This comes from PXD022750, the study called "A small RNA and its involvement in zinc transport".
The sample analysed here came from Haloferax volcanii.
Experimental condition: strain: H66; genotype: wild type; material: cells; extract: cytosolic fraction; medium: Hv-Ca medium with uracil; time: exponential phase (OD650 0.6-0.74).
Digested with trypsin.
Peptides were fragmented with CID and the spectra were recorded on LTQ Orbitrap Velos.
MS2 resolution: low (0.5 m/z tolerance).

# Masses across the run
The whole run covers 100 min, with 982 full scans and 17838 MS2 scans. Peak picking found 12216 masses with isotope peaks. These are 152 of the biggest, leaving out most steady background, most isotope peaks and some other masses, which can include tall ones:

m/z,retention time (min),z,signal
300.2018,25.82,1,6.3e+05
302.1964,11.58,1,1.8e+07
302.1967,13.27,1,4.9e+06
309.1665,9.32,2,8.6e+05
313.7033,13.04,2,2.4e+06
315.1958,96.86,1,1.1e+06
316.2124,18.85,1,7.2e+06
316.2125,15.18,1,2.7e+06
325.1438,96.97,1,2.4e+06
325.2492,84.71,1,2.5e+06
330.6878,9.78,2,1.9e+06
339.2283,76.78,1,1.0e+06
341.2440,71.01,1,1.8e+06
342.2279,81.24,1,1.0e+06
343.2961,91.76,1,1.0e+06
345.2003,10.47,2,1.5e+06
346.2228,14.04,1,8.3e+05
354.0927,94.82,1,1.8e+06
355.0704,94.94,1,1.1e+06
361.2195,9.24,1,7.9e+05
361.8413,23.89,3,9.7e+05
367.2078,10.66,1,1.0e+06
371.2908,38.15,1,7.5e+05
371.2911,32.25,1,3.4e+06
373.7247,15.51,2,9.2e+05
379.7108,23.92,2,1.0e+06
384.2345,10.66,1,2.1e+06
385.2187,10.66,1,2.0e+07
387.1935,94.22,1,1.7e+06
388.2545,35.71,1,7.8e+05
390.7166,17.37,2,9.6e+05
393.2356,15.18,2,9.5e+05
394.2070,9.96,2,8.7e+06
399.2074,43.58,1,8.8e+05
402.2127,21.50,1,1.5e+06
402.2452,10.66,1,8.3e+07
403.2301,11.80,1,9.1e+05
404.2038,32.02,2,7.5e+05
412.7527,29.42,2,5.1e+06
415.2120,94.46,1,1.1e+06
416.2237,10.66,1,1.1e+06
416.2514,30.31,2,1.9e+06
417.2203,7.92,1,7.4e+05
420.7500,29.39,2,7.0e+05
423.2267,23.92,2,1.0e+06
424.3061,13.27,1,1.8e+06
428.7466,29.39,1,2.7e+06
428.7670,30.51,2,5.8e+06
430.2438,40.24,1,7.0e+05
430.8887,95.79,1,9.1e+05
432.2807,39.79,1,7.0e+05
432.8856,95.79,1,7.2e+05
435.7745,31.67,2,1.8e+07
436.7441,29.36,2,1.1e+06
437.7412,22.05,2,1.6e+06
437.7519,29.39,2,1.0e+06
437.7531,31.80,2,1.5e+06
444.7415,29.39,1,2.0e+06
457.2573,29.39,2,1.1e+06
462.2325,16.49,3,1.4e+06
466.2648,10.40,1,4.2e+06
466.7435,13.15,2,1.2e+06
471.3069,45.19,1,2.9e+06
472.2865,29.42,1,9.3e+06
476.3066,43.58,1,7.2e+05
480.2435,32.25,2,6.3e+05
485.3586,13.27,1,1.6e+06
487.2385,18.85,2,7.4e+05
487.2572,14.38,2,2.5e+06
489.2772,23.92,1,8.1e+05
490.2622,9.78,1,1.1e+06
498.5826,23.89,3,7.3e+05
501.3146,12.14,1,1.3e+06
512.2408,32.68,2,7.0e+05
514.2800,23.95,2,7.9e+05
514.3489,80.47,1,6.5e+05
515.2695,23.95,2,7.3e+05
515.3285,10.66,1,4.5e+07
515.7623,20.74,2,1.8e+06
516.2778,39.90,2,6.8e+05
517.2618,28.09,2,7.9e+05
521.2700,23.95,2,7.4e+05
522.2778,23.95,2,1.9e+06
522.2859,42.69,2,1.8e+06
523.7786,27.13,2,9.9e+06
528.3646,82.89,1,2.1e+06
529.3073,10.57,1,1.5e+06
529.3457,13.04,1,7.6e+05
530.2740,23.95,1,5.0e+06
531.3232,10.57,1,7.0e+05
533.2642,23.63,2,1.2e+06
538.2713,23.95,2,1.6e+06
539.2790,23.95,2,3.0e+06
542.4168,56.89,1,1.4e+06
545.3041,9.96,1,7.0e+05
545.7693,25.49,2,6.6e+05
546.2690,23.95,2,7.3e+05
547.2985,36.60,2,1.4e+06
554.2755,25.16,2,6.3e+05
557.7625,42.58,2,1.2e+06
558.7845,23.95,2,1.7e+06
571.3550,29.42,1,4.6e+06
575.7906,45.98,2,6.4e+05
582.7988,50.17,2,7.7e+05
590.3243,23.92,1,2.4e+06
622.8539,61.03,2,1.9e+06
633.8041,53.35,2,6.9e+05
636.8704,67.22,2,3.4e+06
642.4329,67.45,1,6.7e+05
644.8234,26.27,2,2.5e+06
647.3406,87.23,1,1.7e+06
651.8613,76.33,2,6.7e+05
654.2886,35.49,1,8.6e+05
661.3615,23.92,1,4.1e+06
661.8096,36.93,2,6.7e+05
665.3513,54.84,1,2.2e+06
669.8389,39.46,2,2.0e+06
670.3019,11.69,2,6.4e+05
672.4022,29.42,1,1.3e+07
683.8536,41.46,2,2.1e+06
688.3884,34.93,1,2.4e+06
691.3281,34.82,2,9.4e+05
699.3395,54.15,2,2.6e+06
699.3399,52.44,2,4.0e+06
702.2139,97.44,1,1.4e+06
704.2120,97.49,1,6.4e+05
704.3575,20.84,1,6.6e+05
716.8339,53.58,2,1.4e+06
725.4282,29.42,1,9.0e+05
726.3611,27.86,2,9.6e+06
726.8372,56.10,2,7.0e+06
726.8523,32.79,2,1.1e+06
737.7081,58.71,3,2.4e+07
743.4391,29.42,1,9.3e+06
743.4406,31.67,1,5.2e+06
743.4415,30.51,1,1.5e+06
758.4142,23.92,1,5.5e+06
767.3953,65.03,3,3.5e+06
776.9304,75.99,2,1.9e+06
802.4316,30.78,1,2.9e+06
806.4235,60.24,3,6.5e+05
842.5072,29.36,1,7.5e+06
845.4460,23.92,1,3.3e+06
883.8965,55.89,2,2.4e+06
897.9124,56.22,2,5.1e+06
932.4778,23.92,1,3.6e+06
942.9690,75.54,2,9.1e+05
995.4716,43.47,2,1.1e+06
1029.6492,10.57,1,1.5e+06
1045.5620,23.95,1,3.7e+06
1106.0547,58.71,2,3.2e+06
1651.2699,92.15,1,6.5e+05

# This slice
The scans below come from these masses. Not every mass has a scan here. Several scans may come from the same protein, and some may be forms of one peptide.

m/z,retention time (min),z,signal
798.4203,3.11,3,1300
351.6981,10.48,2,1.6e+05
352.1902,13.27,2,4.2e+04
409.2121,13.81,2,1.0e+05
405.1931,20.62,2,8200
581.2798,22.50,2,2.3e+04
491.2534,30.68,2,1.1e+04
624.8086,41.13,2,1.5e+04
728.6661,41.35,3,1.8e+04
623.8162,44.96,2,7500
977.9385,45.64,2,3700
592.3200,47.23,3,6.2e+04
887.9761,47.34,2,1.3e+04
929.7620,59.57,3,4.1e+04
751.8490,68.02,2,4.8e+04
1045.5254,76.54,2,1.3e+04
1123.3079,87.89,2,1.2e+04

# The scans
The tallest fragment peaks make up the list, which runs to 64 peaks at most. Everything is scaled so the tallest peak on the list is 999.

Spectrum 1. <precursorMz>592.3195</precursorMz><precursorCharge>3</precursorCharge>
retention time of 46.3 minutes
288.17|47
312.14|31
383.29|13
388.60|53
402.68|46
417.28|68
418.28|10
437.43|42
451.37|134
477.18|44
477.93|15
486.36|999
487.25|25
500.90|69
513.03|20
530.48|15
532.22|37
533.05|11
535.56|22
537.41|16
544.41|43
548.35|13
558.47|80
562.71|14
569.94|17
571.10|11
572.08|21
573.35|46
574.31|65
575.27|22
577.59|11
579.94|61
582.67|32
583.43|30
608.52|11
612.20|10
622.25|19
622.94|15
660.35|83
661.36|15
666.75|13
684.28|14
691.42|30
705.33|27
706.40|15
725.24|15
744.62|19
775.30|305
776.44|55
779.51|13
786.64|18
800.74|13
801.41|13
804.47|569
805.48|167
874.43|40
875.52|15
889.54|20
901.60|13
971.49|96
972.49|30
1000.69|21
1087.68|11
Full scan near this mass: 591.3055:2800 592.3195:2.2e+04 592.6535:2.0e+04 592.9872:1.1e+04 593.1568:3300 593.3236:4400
ID: LLVGHGAGVPVDAGDELR
Confidence: 0.99
Fragment assignments:
| m/z | ion |
|---|---|
| 486.36 | y9++ |
| 804.47 | b9+ |
| 775.30 | y7+ |
| 805.48 | b9+ 13C |
| 451.37 | b10++ |
| 971.49 | y9+ |
| 660.35 | y6+ |
| 558.47 | b12++ |
| 500.90 | b11++ |
| 417.28 | y3+ |
| 776.44 | y7+ 13C |
| 288.17 | y2+ |
| 402.68 | b9++ |
| 874.43 | y8+ |
| 532.22 | y4+ |
| 972.49 | y9+ 13C |
| 705.33 | b8+ |
| 1000.69 | b11+ |
| 706.40 | b8+ 13C |
| 661.36 | y6+ 13C |
| 875.52 | y8+ 13C |
| 533.05 | y4+ 13C |
| 418.28 | y3+ 13C |

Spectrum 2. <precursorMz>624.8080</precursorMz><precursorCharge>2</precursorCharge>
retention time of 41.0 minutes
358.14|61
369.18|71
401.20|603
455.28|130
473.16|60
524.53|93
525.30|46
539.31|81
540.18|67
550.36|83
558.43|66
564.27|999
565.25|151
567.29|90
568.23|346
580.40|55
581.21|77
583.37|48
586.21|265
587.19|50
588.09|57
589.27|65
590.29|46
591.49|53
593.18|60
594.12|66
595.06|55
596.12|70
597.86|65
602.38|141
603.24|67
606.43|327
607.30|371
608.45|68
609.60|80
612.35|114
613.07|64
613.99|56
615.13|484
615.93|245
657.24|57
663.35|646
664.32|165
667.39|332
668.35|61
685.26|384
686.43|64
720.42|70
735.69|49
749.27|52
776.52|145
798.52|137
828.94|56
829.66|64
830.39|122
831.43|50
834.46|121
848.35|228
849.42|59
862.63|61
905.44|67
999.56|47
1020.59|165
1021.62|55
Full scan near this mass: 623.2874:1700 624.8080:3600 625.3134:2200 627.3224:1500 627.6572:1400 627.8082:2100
ID: EVDEIVYPER
Confidence: 0.99
Fragment assignments:
| m/z | ion |
|---|---|
| 564.27 | y4+ |
| 663.35 | y5+ |
| 401.20 | y3+ |
| 685.26 | b6+ |
| 568.23 | b5-H2O+ |
| 667.39 | b6-H2O+ |
| 586.21 | b5+ |
| 848.35 | b7+ |
| 1020.59 | y8+ |
| 664.32 | y5+ 13C |
| 565.25 | y4+ 13C |
| 776.52 | y6+ |
| 455.28 | b4-H2O+ |
| 830.39 | b7-H2O+ |
| 905.44 | y7+ |
| 686.43 | b6+ 13C |
| 668.35 | b6-H2O+ 13C |
| 473.16 | b4+ |
| 849.42 | b7+ 13C |
| 1021.62 | y8+ 13C |
| 587.19 | b5+ 13C |
| 831.43 | b7-H2O+ 13C |

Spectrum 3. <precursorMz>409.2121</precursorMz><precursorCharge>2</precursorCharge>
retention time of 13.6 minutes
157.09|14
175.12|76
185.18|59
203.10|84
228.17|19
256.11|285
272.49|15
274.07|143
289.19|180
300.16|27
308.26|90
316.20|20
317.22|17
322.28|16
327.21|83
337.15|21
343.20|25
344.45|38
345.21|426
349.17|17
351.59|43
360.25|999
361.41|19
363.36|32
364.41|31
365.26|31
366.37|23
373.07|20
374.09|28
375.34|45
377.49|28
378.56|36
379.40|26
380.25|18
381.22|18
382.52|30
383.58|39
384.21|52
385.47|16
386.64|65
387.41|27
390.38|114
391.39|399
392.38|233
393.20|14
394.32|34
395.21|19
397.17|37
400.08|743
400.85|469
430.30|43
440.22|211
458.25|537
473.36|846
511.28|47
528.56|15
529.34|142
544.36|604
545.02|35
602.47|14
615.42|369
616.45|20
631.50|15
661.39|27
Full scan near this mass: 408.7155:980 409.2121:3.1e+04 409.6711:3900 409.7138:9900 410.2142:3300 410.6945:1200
ID: DSAALANR
Confidence: 0.99
Fragment assignments:
| m/z | ion |
|---|---|
| 360.25 | y3+ |
| 473.36 | y4+ |
| 400.08 | p-H2O++ |
| 544.36 | y5+ |
| 458.25 | b5+ |
| 345.21 | b4+ |
| 615.42 | y6+ |
| 256.11 | b3-H2O+ |
| 440.22 | b5-H2O+ |
| 289.19 | y2+ |
| 274.07 | b3+ |
| 529.34 | b6+ |
| 308.26 | y6++ |
| 203.10 | b2+ |
| 327.21 | b4-H2O+ |
| 185.18 | b2-H2O+ |
| 511.28 | b6-H2O+ |
| 430.30 | a5+ |
| 616.45 | y6+ 13C |
| 361.41 | y3+ 13C |

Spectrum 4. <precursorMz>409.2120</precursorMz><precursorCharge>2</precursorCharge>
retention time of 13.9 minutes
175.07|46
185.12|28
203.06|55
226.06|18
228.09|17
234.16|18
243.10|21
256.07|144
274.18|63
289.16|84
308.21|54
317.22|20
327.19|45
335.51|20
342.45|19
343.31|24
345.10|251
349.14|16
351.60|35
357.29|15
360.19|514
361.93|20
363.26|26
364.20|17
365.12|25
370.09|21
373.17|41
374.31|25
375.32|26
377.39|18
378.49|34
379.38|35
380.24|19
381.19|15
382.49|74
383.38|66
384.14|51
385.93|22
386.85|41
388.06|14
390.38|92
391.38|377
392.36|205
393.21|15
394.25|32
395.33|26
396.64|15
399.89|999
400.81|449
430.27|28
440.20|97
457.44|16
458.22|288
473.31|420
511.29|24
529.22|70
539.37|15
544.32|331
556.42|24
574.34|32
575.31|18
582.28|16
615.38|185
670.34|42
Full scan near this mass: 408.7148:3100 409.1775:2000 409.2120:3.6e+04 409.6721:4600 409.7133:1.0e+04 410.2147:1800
Same precursor as scan 3 and at about the same time. The peaks in common include that scan's b5+, b6+, y2+, y3+, y4+, y5+, y6+ and y6++.
ID: DSAALANR
Confidence: 0.99
Fragment assignments:
| m/z | ion |
|---|---|
| 399.89 | p-H2O++ |
| 360.19 | y3+ |
| 473.31 | y4+ |
| 544.32 | y5+ |
| 458.22 | b5+ |
| 345.10 | b4+ |
| 615.38 | y6+ |
| 256.07 | b3-H2O+ |
| 440.20 | b5-H2O+ |
| 289.16 | y2+ |
| 529.22 | b6+ |
| 274.18 | b3+ |
| 203.06 | b2+ |
| 308.21 | y6++ |
| 327.19 | b4-H2O+ |
| 185.12 | b2-H2O+ |
| 511.29 | b6-H2O+ |

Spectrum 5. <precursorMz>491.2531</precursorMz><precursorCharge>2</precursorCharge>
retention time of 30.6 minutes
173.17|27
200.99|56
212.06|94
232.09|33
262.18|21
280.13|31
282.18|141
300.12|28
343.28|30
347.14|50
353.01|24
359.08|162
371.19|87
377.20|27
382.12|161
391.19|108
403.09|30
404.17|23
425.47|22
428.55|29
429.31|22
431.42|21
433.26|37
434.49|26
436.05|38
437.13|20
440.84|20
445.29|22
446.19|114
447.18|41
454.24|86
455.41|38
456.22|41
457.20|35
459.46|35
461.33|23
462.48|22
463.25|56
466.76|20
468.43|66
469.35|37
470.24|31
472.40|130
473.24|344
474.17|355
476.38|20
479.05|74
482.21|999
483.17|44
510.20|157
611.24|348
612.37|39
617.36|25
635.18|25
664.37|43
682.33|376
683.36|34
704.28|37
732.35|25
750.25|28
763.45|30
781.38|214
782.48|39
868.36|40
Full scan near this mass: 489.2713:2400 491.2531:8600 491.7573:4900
ID: LSVATYDGR
Confidence: 0.99
Fragment assignments:
| m/z | ion |
|---|---|
| 482.21 | p-H2O++ |
| 682.33 | y6+ |
| 611.24 | y5+ |
| 781.38 | y7+ |
| 382.12 | y7-H2O++ |
| 510.20 | y4+ |
| 282.18 | b3-H2O+ |
| 472.40 | b5+ |
| 391.19 | y7++ |
| 371.19 | b4+ |
| 454.24 | b5-H2O+ |
| 347.14 | y3+ |
| 664.37 | y6-H2O+ |
| 868.36 | y8+ |
| 612.37 | y5+ 13C |
| 782.48 | y7+ 13C |
| 683.36 | y6+ 13C |
| 232.09 | y2+ |
| 763.45 | y7-H2O+ |
| 300.12 | b3+ |
| 750.25 | b7+ |
| 173.17 | a2+ |
| 617.36 | b6-H2O+ |
| 732.35 | b7-H2O+ |

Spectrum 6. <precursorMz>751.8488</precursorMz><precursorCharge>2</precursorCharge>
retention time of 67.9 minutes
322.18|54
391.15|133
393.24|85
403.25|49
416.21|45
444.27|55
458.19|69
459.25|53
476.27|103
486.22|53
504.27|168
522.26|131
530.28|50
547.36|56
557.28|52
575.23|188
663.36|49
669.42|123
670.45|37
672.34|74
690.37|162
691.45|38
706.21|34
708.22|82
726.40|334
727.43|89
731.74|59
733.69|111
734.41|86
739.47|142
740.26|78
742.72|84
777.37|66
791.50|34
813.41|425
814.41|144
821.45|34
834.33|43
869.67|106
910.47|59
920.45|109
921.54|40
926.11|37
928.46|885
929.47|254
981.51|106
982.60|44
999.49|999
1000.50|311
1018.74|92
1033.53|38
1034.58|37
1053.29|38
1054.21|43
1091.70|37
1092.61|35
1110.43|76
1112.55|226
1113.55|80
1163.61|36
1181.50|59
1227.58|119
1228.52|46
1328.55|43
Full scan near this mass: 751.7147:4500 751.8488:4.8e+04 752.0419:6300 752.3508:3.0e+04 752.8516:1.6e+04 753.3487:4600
ID: FGADLADSGFEAFR
Confidence: 0.99
Fragment assignments:
| m/z | ion |
|---|---|
| 999.49 | y9+ |
| 928.46 | y8+ |
| 813.41 | y7+ |
| 726.40 | y6+ |
| 1000.50 | y9+ 13C |
| 929.47 | y8+ 13C |
| 1112.55 | y10+ |
| 575.23 | b6+ |
| 504.27 | b5+ |
| 690.37 | b7+ |
| 814.41 | y7+ 13C |
| 391.15 | b4+ |
| 522.26 | y4+ |
| 669.42 | y5+ |
| 1227.58 | y11+ |
| 981.51 | b10+ or y9-H2O+ |
| 476.27 | a5+ |
| 727.43 | y6+ 13C |
| 393.24 | y3+ |
| 742.72 | p-H2O++ |
| 1113.55 | y10+ 13C |
| 1110.43 | b11+ |
| 672.34 | b7-H2O+ |
| 777.37 | b8+ |
| 1181.50 | b12+ |
| 910.47 | y8-H2O+ |
| 547.36 | a6+ |
| 322.18 | y2+ |
| 486.22 | b5-H2O+ |
| 557.28 | b6-H2O+ |
| 1228.52 | y11+ 13C |
| 1328.55 | b13+ |
| 834.33 | b9+ |
| 691.45 | b7+ 13C |
| 670.45 | y5+ 13C |
| 1163.61 | b12-H2O+ |

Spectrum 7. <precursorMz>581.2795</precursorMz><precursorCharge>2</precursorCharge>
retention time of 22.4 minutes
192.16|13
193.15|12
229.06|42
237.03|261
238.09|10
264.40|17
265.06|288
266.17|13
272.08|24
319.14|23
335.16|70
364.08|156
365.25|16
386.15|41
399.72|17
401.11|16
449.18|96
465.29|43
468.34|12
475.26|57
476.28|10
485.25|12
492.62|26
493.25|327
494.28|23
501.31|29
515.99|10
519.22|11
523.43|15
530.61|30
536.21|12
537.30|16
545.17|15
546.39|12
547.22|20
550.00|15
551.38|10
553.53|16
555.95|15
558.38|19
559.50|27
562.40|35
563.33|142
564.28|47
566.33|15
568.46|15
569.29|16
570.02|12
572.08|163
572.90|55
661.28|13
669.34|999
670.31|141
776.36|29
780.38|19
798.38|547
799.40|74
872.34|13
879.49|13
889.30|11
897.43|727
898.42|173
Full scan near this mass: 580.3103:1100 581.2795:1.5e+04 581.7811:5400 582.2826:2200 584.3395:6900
ID: TYVEPADGGPR
Confidence: 0.99
Fragment assignments:
| m/z | ion |
|---|---|
| 669.34 | y7+ |
| 897.43 | y9+ |
| 798.38 | y8+ |
| 493.25 | b4+ |
| 265.06 | b2+ |
| 237.03 | a2+ |
| 898.42 | y9+ 13C |
| 364.08 | b3+ |
| 670.31 | y7+ 13C |
| 449.18 | y9++ |
| 799.40 | y8+ 13C |
| 335.16 | y7++ |
| 475.26 | b4-H2O+ |
| 465.29 | a4+ |
| 386.15 | y4+ |
| 501.31 | y5+ |
| 776.36 | b7+ |
| 272.08 | y2+ |
| 494.28 | b4+ 13C |
| 365.25 | b3+ 13C |
| 476.28 | b4-H2O+ 13C |

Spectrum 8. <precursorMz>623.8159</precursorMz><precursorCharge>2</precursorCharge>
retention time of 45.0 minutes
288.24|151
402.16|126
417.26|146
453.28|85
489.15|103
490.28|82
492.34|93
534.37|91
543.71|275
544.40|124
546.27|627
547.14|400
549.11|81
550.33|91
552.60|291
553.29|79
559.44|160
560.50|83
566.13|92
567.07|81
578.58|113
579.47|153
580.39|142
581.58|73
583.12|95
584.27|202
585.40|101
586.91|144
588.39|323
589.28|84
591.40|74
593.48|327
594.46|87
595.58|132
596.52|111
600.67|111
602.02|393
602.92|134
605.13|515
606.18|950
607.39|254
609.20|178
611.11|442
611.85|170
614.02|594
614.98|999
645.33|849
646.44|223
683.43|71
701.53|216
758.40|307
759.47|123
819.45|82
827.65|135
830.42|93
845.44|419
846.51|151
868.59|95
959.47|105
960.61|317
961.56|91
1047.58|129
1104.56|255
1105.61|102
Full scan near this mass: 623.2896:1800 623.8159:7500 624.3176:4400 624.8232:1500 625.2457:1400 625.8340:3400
ID: AAGSDSLVEELR
Confidence: 0.99
Fragment assignments:
| m/z | ion |
|---|---|
| 614.98 | p-H2O++ |
| 645.33 | y5+ |
| 546.27 | y4+ |
| 845.44 | y7+ |
| 588.39 | y11++ |
| 960.61 | y8+ |
| 758.40 | y6+ |
| 1104.56 | y10+ |
| 646.44 | y5+ 13C |
| 584.27 | b7-H2O+ |
| 846.51 | y7+ 13C |
| 288.24 | y2+ |
| 417.26 | y3+ |
| 1047.58 | y9+ |
| 402.16 | b5+ |
| 759.47 | y6+ 13C |
| 959.47 | b10+ |
| 489.15 | b6+ |
| 1105.61 | y10+ 13C |
| 585.40 | b7-H2O+ 13C |
| 830.42 | b9+ |
| 961.56 | y8+ 13C |
| 683.43 | b8-H2O+ |

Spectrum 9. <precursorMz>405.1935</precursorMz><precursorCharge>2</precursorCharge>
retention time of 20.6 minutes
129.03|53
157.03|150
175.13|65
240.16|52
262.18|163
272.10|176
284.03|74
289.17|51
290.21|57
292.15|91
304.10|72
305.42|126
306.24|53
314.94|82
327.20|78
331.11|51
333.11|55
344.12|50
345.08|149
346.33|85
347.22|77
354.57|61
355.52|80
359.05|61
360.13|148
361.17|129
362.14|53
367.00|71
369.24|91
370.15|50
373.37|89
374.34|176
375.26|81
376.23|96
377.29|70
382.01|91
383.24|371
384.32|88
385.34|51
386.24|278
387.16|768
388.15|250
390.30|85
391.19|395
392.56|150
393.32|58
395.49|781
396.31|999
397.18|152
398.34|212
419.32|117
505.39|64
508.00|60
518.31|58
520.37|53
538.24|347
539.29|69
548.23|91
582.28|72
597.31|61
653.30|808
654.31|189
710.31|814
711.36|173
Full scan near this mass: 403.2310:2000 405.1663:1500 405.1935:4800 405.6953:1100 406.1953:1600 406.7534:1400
ID: VGDFESR
Confidence: 0.99
Fragment assignments:
| m/z | ion |
|---|---|
| 396.31 | p-H2O++ |
| 710.31 | y6+ |
| 653.30 | y5+ |
| 391.19 | y3+ |
| 538.24 | y4+ |
| 654.31 | y5+ 13C |
| 272.10 | b3+ |
| 711.36 | y6+ 13C |
| 262.18 | y2+ |
| 157.03 | b2+ |
| 419.32 | b4+ |
| 548.23 | b5+ |
| 327.20 | y5++ |
| 539.29 | y4+ 13C |
| 175.13 | y1+ |
| 129.03 | a2+ |

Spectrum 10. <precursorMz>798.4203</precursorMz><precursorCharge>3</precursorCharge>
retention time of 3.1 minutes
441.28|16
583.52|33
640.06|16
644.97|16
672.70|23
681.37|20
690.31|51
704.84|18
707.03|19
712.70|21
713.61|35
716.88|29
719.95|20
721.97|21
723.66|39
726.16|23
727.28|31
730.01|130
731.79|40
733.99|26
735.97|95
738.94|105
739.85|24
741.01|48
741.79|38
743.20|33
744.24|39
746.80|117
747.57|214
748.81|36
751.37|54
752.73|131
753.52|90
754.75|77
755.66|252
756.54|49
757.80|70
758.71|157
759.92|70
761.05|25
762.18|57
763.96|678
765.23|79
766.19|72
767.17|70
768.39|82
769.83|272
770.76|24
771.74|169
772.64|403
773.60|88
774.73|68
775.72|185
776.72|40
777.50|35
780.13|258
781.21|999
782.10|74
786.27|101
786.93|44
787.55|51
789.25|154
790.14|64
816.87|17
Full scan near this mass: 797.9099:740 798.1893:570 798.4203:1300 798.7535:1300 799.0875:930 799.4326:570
ID: no reliable match

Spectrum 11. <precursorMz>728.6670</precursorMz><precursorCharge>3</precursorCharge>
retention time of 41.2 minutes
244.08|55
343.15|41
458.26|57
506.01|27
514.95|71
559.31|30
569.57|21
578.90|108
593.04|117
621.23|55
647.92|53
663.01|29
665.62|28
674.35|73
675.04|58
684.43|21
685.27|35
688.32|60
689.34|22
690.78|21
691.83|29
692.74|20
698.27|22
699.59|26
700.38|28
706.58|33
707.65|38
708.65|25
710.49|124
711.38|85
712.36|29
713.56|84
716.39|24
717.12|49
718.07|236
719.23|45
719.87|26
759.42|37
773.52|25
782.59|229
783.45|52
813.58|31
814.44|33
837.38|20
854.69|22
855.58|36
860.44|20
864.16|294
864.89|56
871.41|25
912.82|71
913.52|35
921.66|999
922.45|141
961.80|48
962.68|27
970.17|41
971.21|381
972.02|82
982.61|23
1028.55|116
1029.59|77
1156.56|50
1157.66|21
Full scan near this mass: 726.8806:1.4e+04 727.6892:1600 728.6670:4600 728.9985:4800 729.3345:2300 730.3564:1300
ID: DGAVDYESYRPATAETPDAR
Confidence: 0.99
Fragment assignments:
| m/z | ion |
|---|---|
| 921.66 | y16++ |
| 971.21 | y17++ |
| 864.16 | y15++ or b16++ |
| 718.07 | y13++ |
| 782.59 | y14++ |
| 593.04 | y11++ |
| 1028.55 | y10+ |
| 578.90 | b10++ |
| 713.56 | b13++ |
| 1029.59 | y10+ 13C |
| 674.35 | y12++ |
| 514.95 | y10++ |
| 688.32 | y6+ |
| 621.23 | b6+ |
| 244.08 | b3+ |
| 1156.56 | b10+ |
| 759.42 | y7+ |
| 559.31 | y5+ |
| 689.34 | y6+ 13C |
| 1157.66 | b10+ 13C |
| 860.44 | y8+ |
| 837.38 | b8+ |

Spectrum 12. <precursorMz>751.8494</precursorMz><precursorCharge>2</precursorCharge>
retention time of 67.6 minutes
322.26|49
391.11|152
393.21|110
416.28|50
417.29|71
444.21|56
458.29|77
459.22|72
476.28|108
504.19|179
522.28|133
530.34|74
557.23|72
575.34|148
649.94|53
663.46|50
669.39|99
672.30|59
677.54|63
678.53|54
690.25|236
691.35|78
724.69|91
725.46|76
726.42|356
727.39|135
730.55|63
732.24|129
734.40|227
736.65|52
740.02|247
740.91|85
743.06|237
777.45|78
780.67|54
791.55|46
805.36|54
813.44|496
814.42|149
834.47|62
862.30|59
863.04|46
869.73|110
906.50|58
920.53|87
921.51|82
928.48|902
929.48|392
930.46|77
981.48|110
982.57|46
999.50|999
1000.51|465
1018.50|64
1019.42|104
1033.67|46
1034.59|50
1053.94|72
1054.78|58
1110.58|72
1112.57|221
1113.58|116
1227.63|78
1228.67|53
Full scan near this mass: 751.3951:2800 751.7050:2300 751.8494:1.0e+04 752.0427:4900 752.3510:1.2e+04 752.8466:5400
Same precursor as scan 6 and at about the same time. Recurring here: that scan's y4+, y5+, y6+, y7+, y8+, y9+, y10+ and y11+.
ID: FGADLADSGFEAFR
Confidence: 0.99
Fragment assignments:
| m/z | ion |
|---|---|
| 999.50 | y9+ |
| 928.48 | y8+ |
| 813.44 | y7+ |
| 1000.51 | y9+ 13C |
| 929.48 | y8+ 13C |
| 726.42 | y6+ |
| 743.06 | p-H2O++ |
| 690.25 | b7+ |
| 1112.57 | y10+ |
| 504.19 | b5+ |
| 391.11 | b4+ |
| 814.42 | y7+ 13C |
| 575.34 | b6+ |
| 727.39 | y6+ 13C |
| 522.28 | y4+ |
| 1113.58 | y10+ 13C |
| 981.48 | b10+ |
| 393.21 | y3+ |
| 476.28 | a5+ |
| 669.39 | y5+ |
| 1227.63 | y11+ |
| 691.35 | b7+ 13C |
| 777.45 | b8+ |
| 557.23 | b6-H2O+ |
| 1110.58 | b11+ |
| 834.47 | b9+ |
| 672.30 | b7-H2O+ |
| 649.94 | y12++ |
| 1228.67 | y11+ 13C |
| 322.26 | y2+ |
| 982.57 | b10+ 13C |

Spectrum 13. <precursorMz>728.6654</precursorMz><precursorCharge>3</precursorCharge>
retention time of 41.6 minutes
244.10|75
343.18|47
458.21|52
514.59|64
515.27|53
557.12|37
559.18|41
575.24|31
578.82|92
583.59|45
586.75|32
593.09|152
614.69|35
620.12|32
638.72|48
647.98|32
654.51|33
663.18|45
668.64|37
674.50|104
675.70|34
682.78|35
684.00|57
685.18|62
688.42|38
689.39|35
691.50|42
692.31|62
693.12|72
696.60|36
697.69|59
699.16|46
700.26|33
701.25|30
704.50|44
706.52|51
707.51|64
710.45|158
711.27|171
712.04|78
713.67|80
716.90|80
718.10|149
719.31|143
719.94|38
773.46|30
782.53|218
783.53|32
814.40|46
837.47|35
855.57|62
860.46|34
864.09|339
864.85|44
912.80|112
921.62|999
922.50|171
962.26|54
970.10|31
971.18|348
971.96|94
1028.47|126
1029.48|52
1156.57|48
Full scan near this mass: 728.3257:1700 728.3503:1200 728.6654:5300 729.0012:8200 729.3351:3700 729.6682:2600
Same precursor as scan 11 and at about the same time. Recurring here: that scan's y8+, y10+, y11++, y12++, y13++, y14++, y16++ and y17++.
ID: DGAVDYESYRPATAETPDAR
Confidence: 0.99
Fragment assignments:
| m/z | ion |
|---|---|
| 921.62 | y16++ |
| 971.18 | y17++ |
| 864.09 | y15++ or b16++ |
| 782.53 | y14++ |
| 593.09 | y11++ |
| 718.10 | y13++ |
| 1028.47 | y10+ |
| 912.80 | b17++ or y16-H2O++ |
| 674.50 | y12++ |
| 578.82 | b10++ |
| 244.10 | b3+ |
| 1029.48 | y10+ 13C |
| 1156.57 | b10+ |
| 559.18 | y5+ |
| 688.42 | y6+ |
| 837.47 | b8+ |
| 860.46 | y8+ |
| 970.10 | b18++ |

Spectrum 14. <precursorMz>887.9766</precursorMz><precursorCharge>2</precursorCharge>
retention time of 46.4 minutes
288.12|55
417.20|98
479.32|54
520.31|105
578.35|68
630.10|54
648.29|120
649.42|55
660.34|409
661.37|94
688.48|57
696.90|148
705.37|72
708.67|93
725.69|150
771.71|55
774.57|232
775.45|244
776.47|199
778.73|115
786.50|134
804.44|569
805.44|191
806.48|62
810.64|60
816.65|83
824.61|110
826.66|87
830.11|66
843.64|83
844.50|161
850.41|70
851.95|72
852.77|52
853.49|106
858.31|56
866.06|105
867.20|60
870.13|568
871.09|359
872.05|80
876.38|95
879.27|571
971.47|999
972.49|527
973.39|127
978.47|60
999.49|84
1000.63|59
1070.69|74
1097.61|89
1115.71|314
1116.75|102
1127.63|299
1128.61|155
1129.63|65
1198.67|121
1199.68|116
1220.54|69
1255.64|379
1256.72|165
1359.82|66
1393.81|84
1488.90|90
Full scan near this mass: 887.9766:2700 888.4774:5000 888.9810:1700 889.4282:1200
The same neutral mass as scan 1, at another charge and at about the same time. The peaks in common include that scan's b8+, b9+, y2+, y3+, y6+, y7+ and y9+.
ID: LLVGHGAGVPVDAGDELR
Confidence: 0.99
Fragment assignments:
| m/z | ion |
|---|---|
| 971.47 | y9+ |
| 879.27 | p-H2O++ |
| 804.44 | b9+ |
| 972.49 | y9+ 13C |
| 660.34 | y6+ |
| 1255.64 | y13+ |
| 1115.71 | b12+ |
| 1127.63 | y11+ |
| 775.45 | y7+ |
| 805.44 | b9+ 13C |
| 1256.72 | y13+ 13C |
| 1128.61 | y11+ 13C |
| 725.69 | y15++ |
| 696.90 | y14++ |
| 786.50 | b9-H2O+ |
| 1198.67 | y12+ |
| 648.29 | b7+ |
| 1199.68 | y12+ 13C |
| 520.31 | b5+ |
| 1116.75 | b12+ 13C |
| 417.20 | y3+ |
| 661.37 | y6+ 13C |
| 1097.61 | b12-H2O+ |
| 1070.69 | y10+ |
| 705.37 | b8+ |
| 649.42 | b7+ 13C |
| 288.12 | y2+ |

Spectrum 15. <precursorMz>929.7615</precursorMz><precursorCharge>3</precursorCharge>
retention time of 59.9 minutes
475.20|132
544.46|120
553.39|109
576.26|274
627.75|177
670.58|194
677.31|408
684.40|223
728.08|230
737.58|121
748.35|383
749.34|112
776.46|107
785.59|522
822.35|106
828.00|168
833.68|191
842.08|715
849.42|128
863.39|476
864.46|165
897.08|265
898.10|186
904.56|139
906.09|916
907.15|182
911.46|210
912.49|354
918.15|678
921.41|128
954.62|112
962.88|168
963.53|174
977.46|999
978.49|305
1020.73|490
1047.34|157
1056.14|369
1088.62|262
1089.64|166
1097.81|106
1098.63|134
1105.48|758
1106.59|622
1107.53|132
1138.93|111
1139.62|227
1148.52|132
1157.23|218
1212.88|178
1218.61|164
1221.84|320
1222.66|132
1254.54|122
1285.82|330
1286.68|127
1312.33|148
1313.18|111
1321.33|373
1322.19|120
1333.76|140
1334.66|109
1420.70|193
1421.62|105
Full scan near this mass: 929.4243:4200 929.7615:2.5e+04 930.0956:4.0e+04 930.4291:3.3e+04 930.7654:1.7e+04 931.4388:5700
ID: not identified

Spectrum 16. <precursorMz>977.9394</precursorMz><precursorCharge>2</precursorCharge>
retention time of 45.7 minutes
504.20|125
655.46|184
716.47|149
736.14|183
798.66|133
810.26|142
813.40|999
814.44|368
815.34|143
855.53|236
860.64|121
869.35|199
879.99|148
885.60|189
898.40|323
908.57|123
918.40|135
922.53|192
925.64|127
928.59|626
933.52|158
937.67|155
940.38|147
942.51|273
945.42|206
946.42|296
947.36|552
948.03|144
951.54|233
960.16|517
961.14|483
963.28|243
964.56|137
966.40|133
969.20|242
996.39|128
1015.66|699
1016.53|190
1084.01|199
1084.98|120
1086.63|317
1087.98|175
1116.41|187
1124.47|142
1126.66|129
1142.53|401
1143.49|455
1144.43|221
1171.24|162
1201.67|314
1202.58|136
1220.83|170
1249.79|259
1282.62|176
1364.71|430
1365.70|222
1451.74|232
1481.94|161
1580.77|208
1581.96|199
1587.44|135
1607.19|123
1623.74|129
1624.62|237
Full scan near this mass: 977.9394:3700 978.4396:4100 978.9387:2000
ID: M[Oxidation]LAGDSYDASDPELVAER
Confidence: 0.99
Fragment assignments:
| m/z | ion |
|---|---|
| 813.40 | y7+ |
| 1015.66 | y9+ |
| 928.59 | y8+ |
| 1364.71 | y12+ |
| 1142.53 | b11+ |
| 814.44 | y7+ 13C |
| 1086.63 | y10+ |
| 1201.67 | y11+ |
| 969.20 | p-H2O++ |
| 1451.74 | y13+ |
| 1365.70 | y12+ 13C |
| 1580.77 | b15+ |
| 1581.96 | b15+ 13C |
| 869.35 | b8+ |
| 922.53 | b9-H2O+ |
| 1016.53 | y9+ 13C |
| 716.47 | y6+ |
| 940.38 | b9+ |
| 1124.47 | b11-H2O+ |
| 1202.58 | y11+ 13C |
| 1623.74 | y15+ |
| 504.20 | b5+ |

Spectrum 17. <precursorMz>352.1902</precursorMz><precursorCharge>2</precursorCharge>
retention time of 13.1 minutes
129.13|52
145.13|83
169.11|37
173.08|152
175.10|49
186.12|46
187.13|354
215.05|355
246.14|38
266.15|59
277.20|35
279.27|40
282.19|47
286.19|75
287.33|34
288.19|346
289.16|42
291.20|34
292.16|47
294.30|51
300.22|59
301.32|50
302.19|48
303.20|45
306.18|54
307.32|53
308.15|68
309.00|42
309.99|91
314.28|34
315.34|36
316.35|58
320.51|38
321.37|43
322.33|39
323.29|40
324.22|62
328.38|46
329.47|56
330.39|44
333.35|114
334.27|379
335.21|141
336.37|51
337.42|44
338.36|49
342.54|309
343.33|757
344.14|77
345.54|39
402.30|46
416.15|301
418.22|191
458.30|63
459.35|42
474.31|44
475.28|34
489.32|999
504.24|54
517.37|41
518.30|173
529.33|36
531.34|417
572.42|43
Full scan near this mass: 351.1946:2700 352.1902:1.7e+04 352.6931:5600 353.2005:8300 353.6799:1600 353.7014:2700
ID: TALGN[Deamidated]AR
Confidence: 0.60
Alternatives: VSVGGER, probability 0.20
Another sequence also explains some of the peaks.
Fragment assignments, taking the likeliest candidate:
| m/z | ion |
|---|---|
| 343.33 | p-H2O++ |
| 531.34 | y5+ |
| 418.22 | y4+ |
| 173.08 | b2+ |
| 145.13 | a2+ |
| 286.19 | b3+ |
| 458.30 | b5+ |
| 175.10 | y1+ |
| 246.14 | y2+ |
| 529.33 | b6+ |

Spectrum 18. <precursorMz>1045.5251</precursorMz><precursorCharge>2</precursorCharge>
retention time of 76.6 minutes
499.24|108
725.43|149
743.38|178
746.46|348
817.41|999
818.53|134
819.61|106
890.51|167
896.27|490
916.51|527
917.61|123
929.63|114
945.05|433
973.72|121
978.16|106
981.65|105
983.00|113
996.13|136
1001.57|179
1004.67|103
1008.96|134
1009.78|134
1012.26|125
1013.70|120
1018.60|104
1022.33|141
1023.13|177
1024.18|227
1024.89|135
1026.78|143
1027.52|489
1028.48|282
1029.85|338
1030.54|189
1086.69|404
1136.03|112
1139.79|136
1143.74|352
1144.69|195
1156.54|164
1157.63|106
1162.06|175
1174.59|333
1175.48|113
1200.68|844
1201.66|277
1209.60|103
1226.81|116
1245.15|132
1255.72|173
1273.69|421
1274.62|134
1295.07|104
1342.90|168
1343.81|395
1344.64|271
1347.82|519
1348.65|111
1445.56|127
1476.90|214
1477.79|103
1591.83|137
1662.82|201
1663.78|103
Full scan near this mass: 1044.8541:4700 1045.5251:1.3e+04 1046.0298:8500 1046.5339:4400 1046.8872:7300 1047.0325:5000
ID: AGDLAADEFGGGLVATDLLER
Confidence: 0.99
Fragment assignments:
| m/z | ion |
|---|---|
| 817.41 | y7+ |
| 1200.68 | y12+ |
| 916.51 | y8+ |
| 1347.82 | y13+ |
| 1273.69 | b14+ |
| 1086.69 | y10+ |
| 1143.74 | y11+ |
| 746.46 | y6+ |
| 1174.59 | b13+ |
| 1201.66 | y12+ 13C |
| 1476.90 | y14+ |
| 1662.82 | y16+ |
| 1144.69 | y11+ 13C |
| 743.38 | b8+ |
| 1255.72 | b14-H2O+ |
| 890.51 | b9+ |
| 1156.54 | b13-H2O+ |
| 725.43 | b8-H2O+ |
| 1591.83 | y15+ |
| 818.53 | y7+ 13C |
| 1274.62 | b14+ 13C |
| 917.61 | y8+ 13C |
| 1175.48 | b13+ 13C |
| 1348.65 | y13+ 13C |
| 499.24 | b6+ |
| 1157.63 | b13-H2O+ 13C |
| 981.65 | y19++ |
| 1663.78 | y16+ 13C |
| 1477.79 | y14+ 13C |

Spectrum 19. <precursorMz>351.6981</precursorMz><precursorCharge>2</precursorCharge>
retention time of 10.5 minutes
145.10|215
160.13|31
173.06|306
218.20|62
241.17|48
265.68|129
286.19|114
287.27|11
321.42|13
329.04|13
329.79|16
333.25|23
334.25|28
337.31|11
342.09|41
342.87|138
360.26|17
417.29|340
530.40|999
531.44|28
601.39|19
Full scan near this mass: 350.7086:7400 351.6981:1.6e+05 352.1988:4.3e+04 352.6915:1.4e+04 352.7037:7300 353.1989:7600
ID: TALGNAR
Confidence: 0.99
Fragment assignments:
| m/z | ion |
|---|---|
| 530.40 | y5+ |
| 417.29 | y4+ |
| 173.06 | b2+ |
| 145.10 | a2+ |
| 342.87 | p-H2O++ |
| 265.68 | y5++ |
| 286.19 | b3+ |
| 531.44 | y5+ 13C |
| 360.26 | y3+ |

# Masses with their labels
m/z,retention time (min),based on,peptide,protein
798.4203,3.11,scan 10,unlabelled,-
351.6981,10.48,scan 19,TALGNAR,Beta-lactamase domain protein (A0A8T5CU79)
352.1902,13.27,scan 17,TALGN[Deamidated]AR (uncertain),"Beta-lactamase domain protein (A0A8T5CU79), if the peptide is right"
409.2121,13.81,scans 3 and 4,DSAALANR,Beta-lactamase domain protein (A0A8T5CU79)
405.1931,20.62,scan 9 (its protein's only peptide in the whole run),VGDFESR,DUF8116 domain-containing protein (A0A6C0UP21) (rests on one peptide)
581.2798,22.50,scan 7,TYVEPADGGPR,DUF2071 domain-containing protein (A0A8T5C158)
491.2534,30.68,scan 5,LSVATYDGR,DUF2071 domain-containing protein (A0A8T5C158)
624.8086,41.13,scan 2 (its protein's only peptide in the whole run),EVDEIVYPER,TrkA family potassium uptake protein (A0A6C0UXW8) (rests on one peptide)
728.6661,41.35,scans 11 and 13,DGAVDYESYRPATAETPDAR,DUF2071 domain-containing protein (A0A8T5C158)
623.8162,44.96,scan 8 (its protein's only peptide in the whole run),AAGSDSLVEELR,Nucleoside phosphorylase (A0A8T5CBE3) (rests on one peptide)
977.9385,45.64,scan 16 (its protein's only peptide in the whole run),M[Oxidation]LAGDSYDASDPELVAER,Sugar O-acetyltransferase (A0A8T5CAD2) (rests on one peptide)
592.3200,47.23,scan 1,LLVGHGAGVPVDAGDELR,Beta-lactamase domain protein (A0A8T5CU79)
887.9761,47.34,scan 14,LLVGHGAGVPVDAGDELR,Beta-lactamase domain protein (A0A8T5CU79)
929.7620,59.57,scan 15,unlabelled,-
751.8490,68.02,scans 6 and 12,FGADLADSGFEAFR,Beta-lactamase domain protein (A0A8T5CU79)
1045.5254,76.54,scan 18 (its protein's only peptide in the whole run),AGDLAADEFGGGLVATDLLER,nnrE (rests on one peptide)
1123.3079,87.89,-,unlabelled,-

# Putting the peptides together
- Scans 1, 3, 4, 6, 12, 14 and 19: 4 peptides of Beta-lactamase domain protein (JK351_02025, A0A8T5CU79). These scans cover residues 78-85, 110-123 and 187-211 of its 228 residues. Scan 17 may belong here too.
- Scans 5, 7, 11 and 13: 3 peptides of DUF2071 domain-containing protein (JK351_10275, A0A8T5C158). These scans cover residues 31-39, 70-80 and 117-136 of its 228 residues.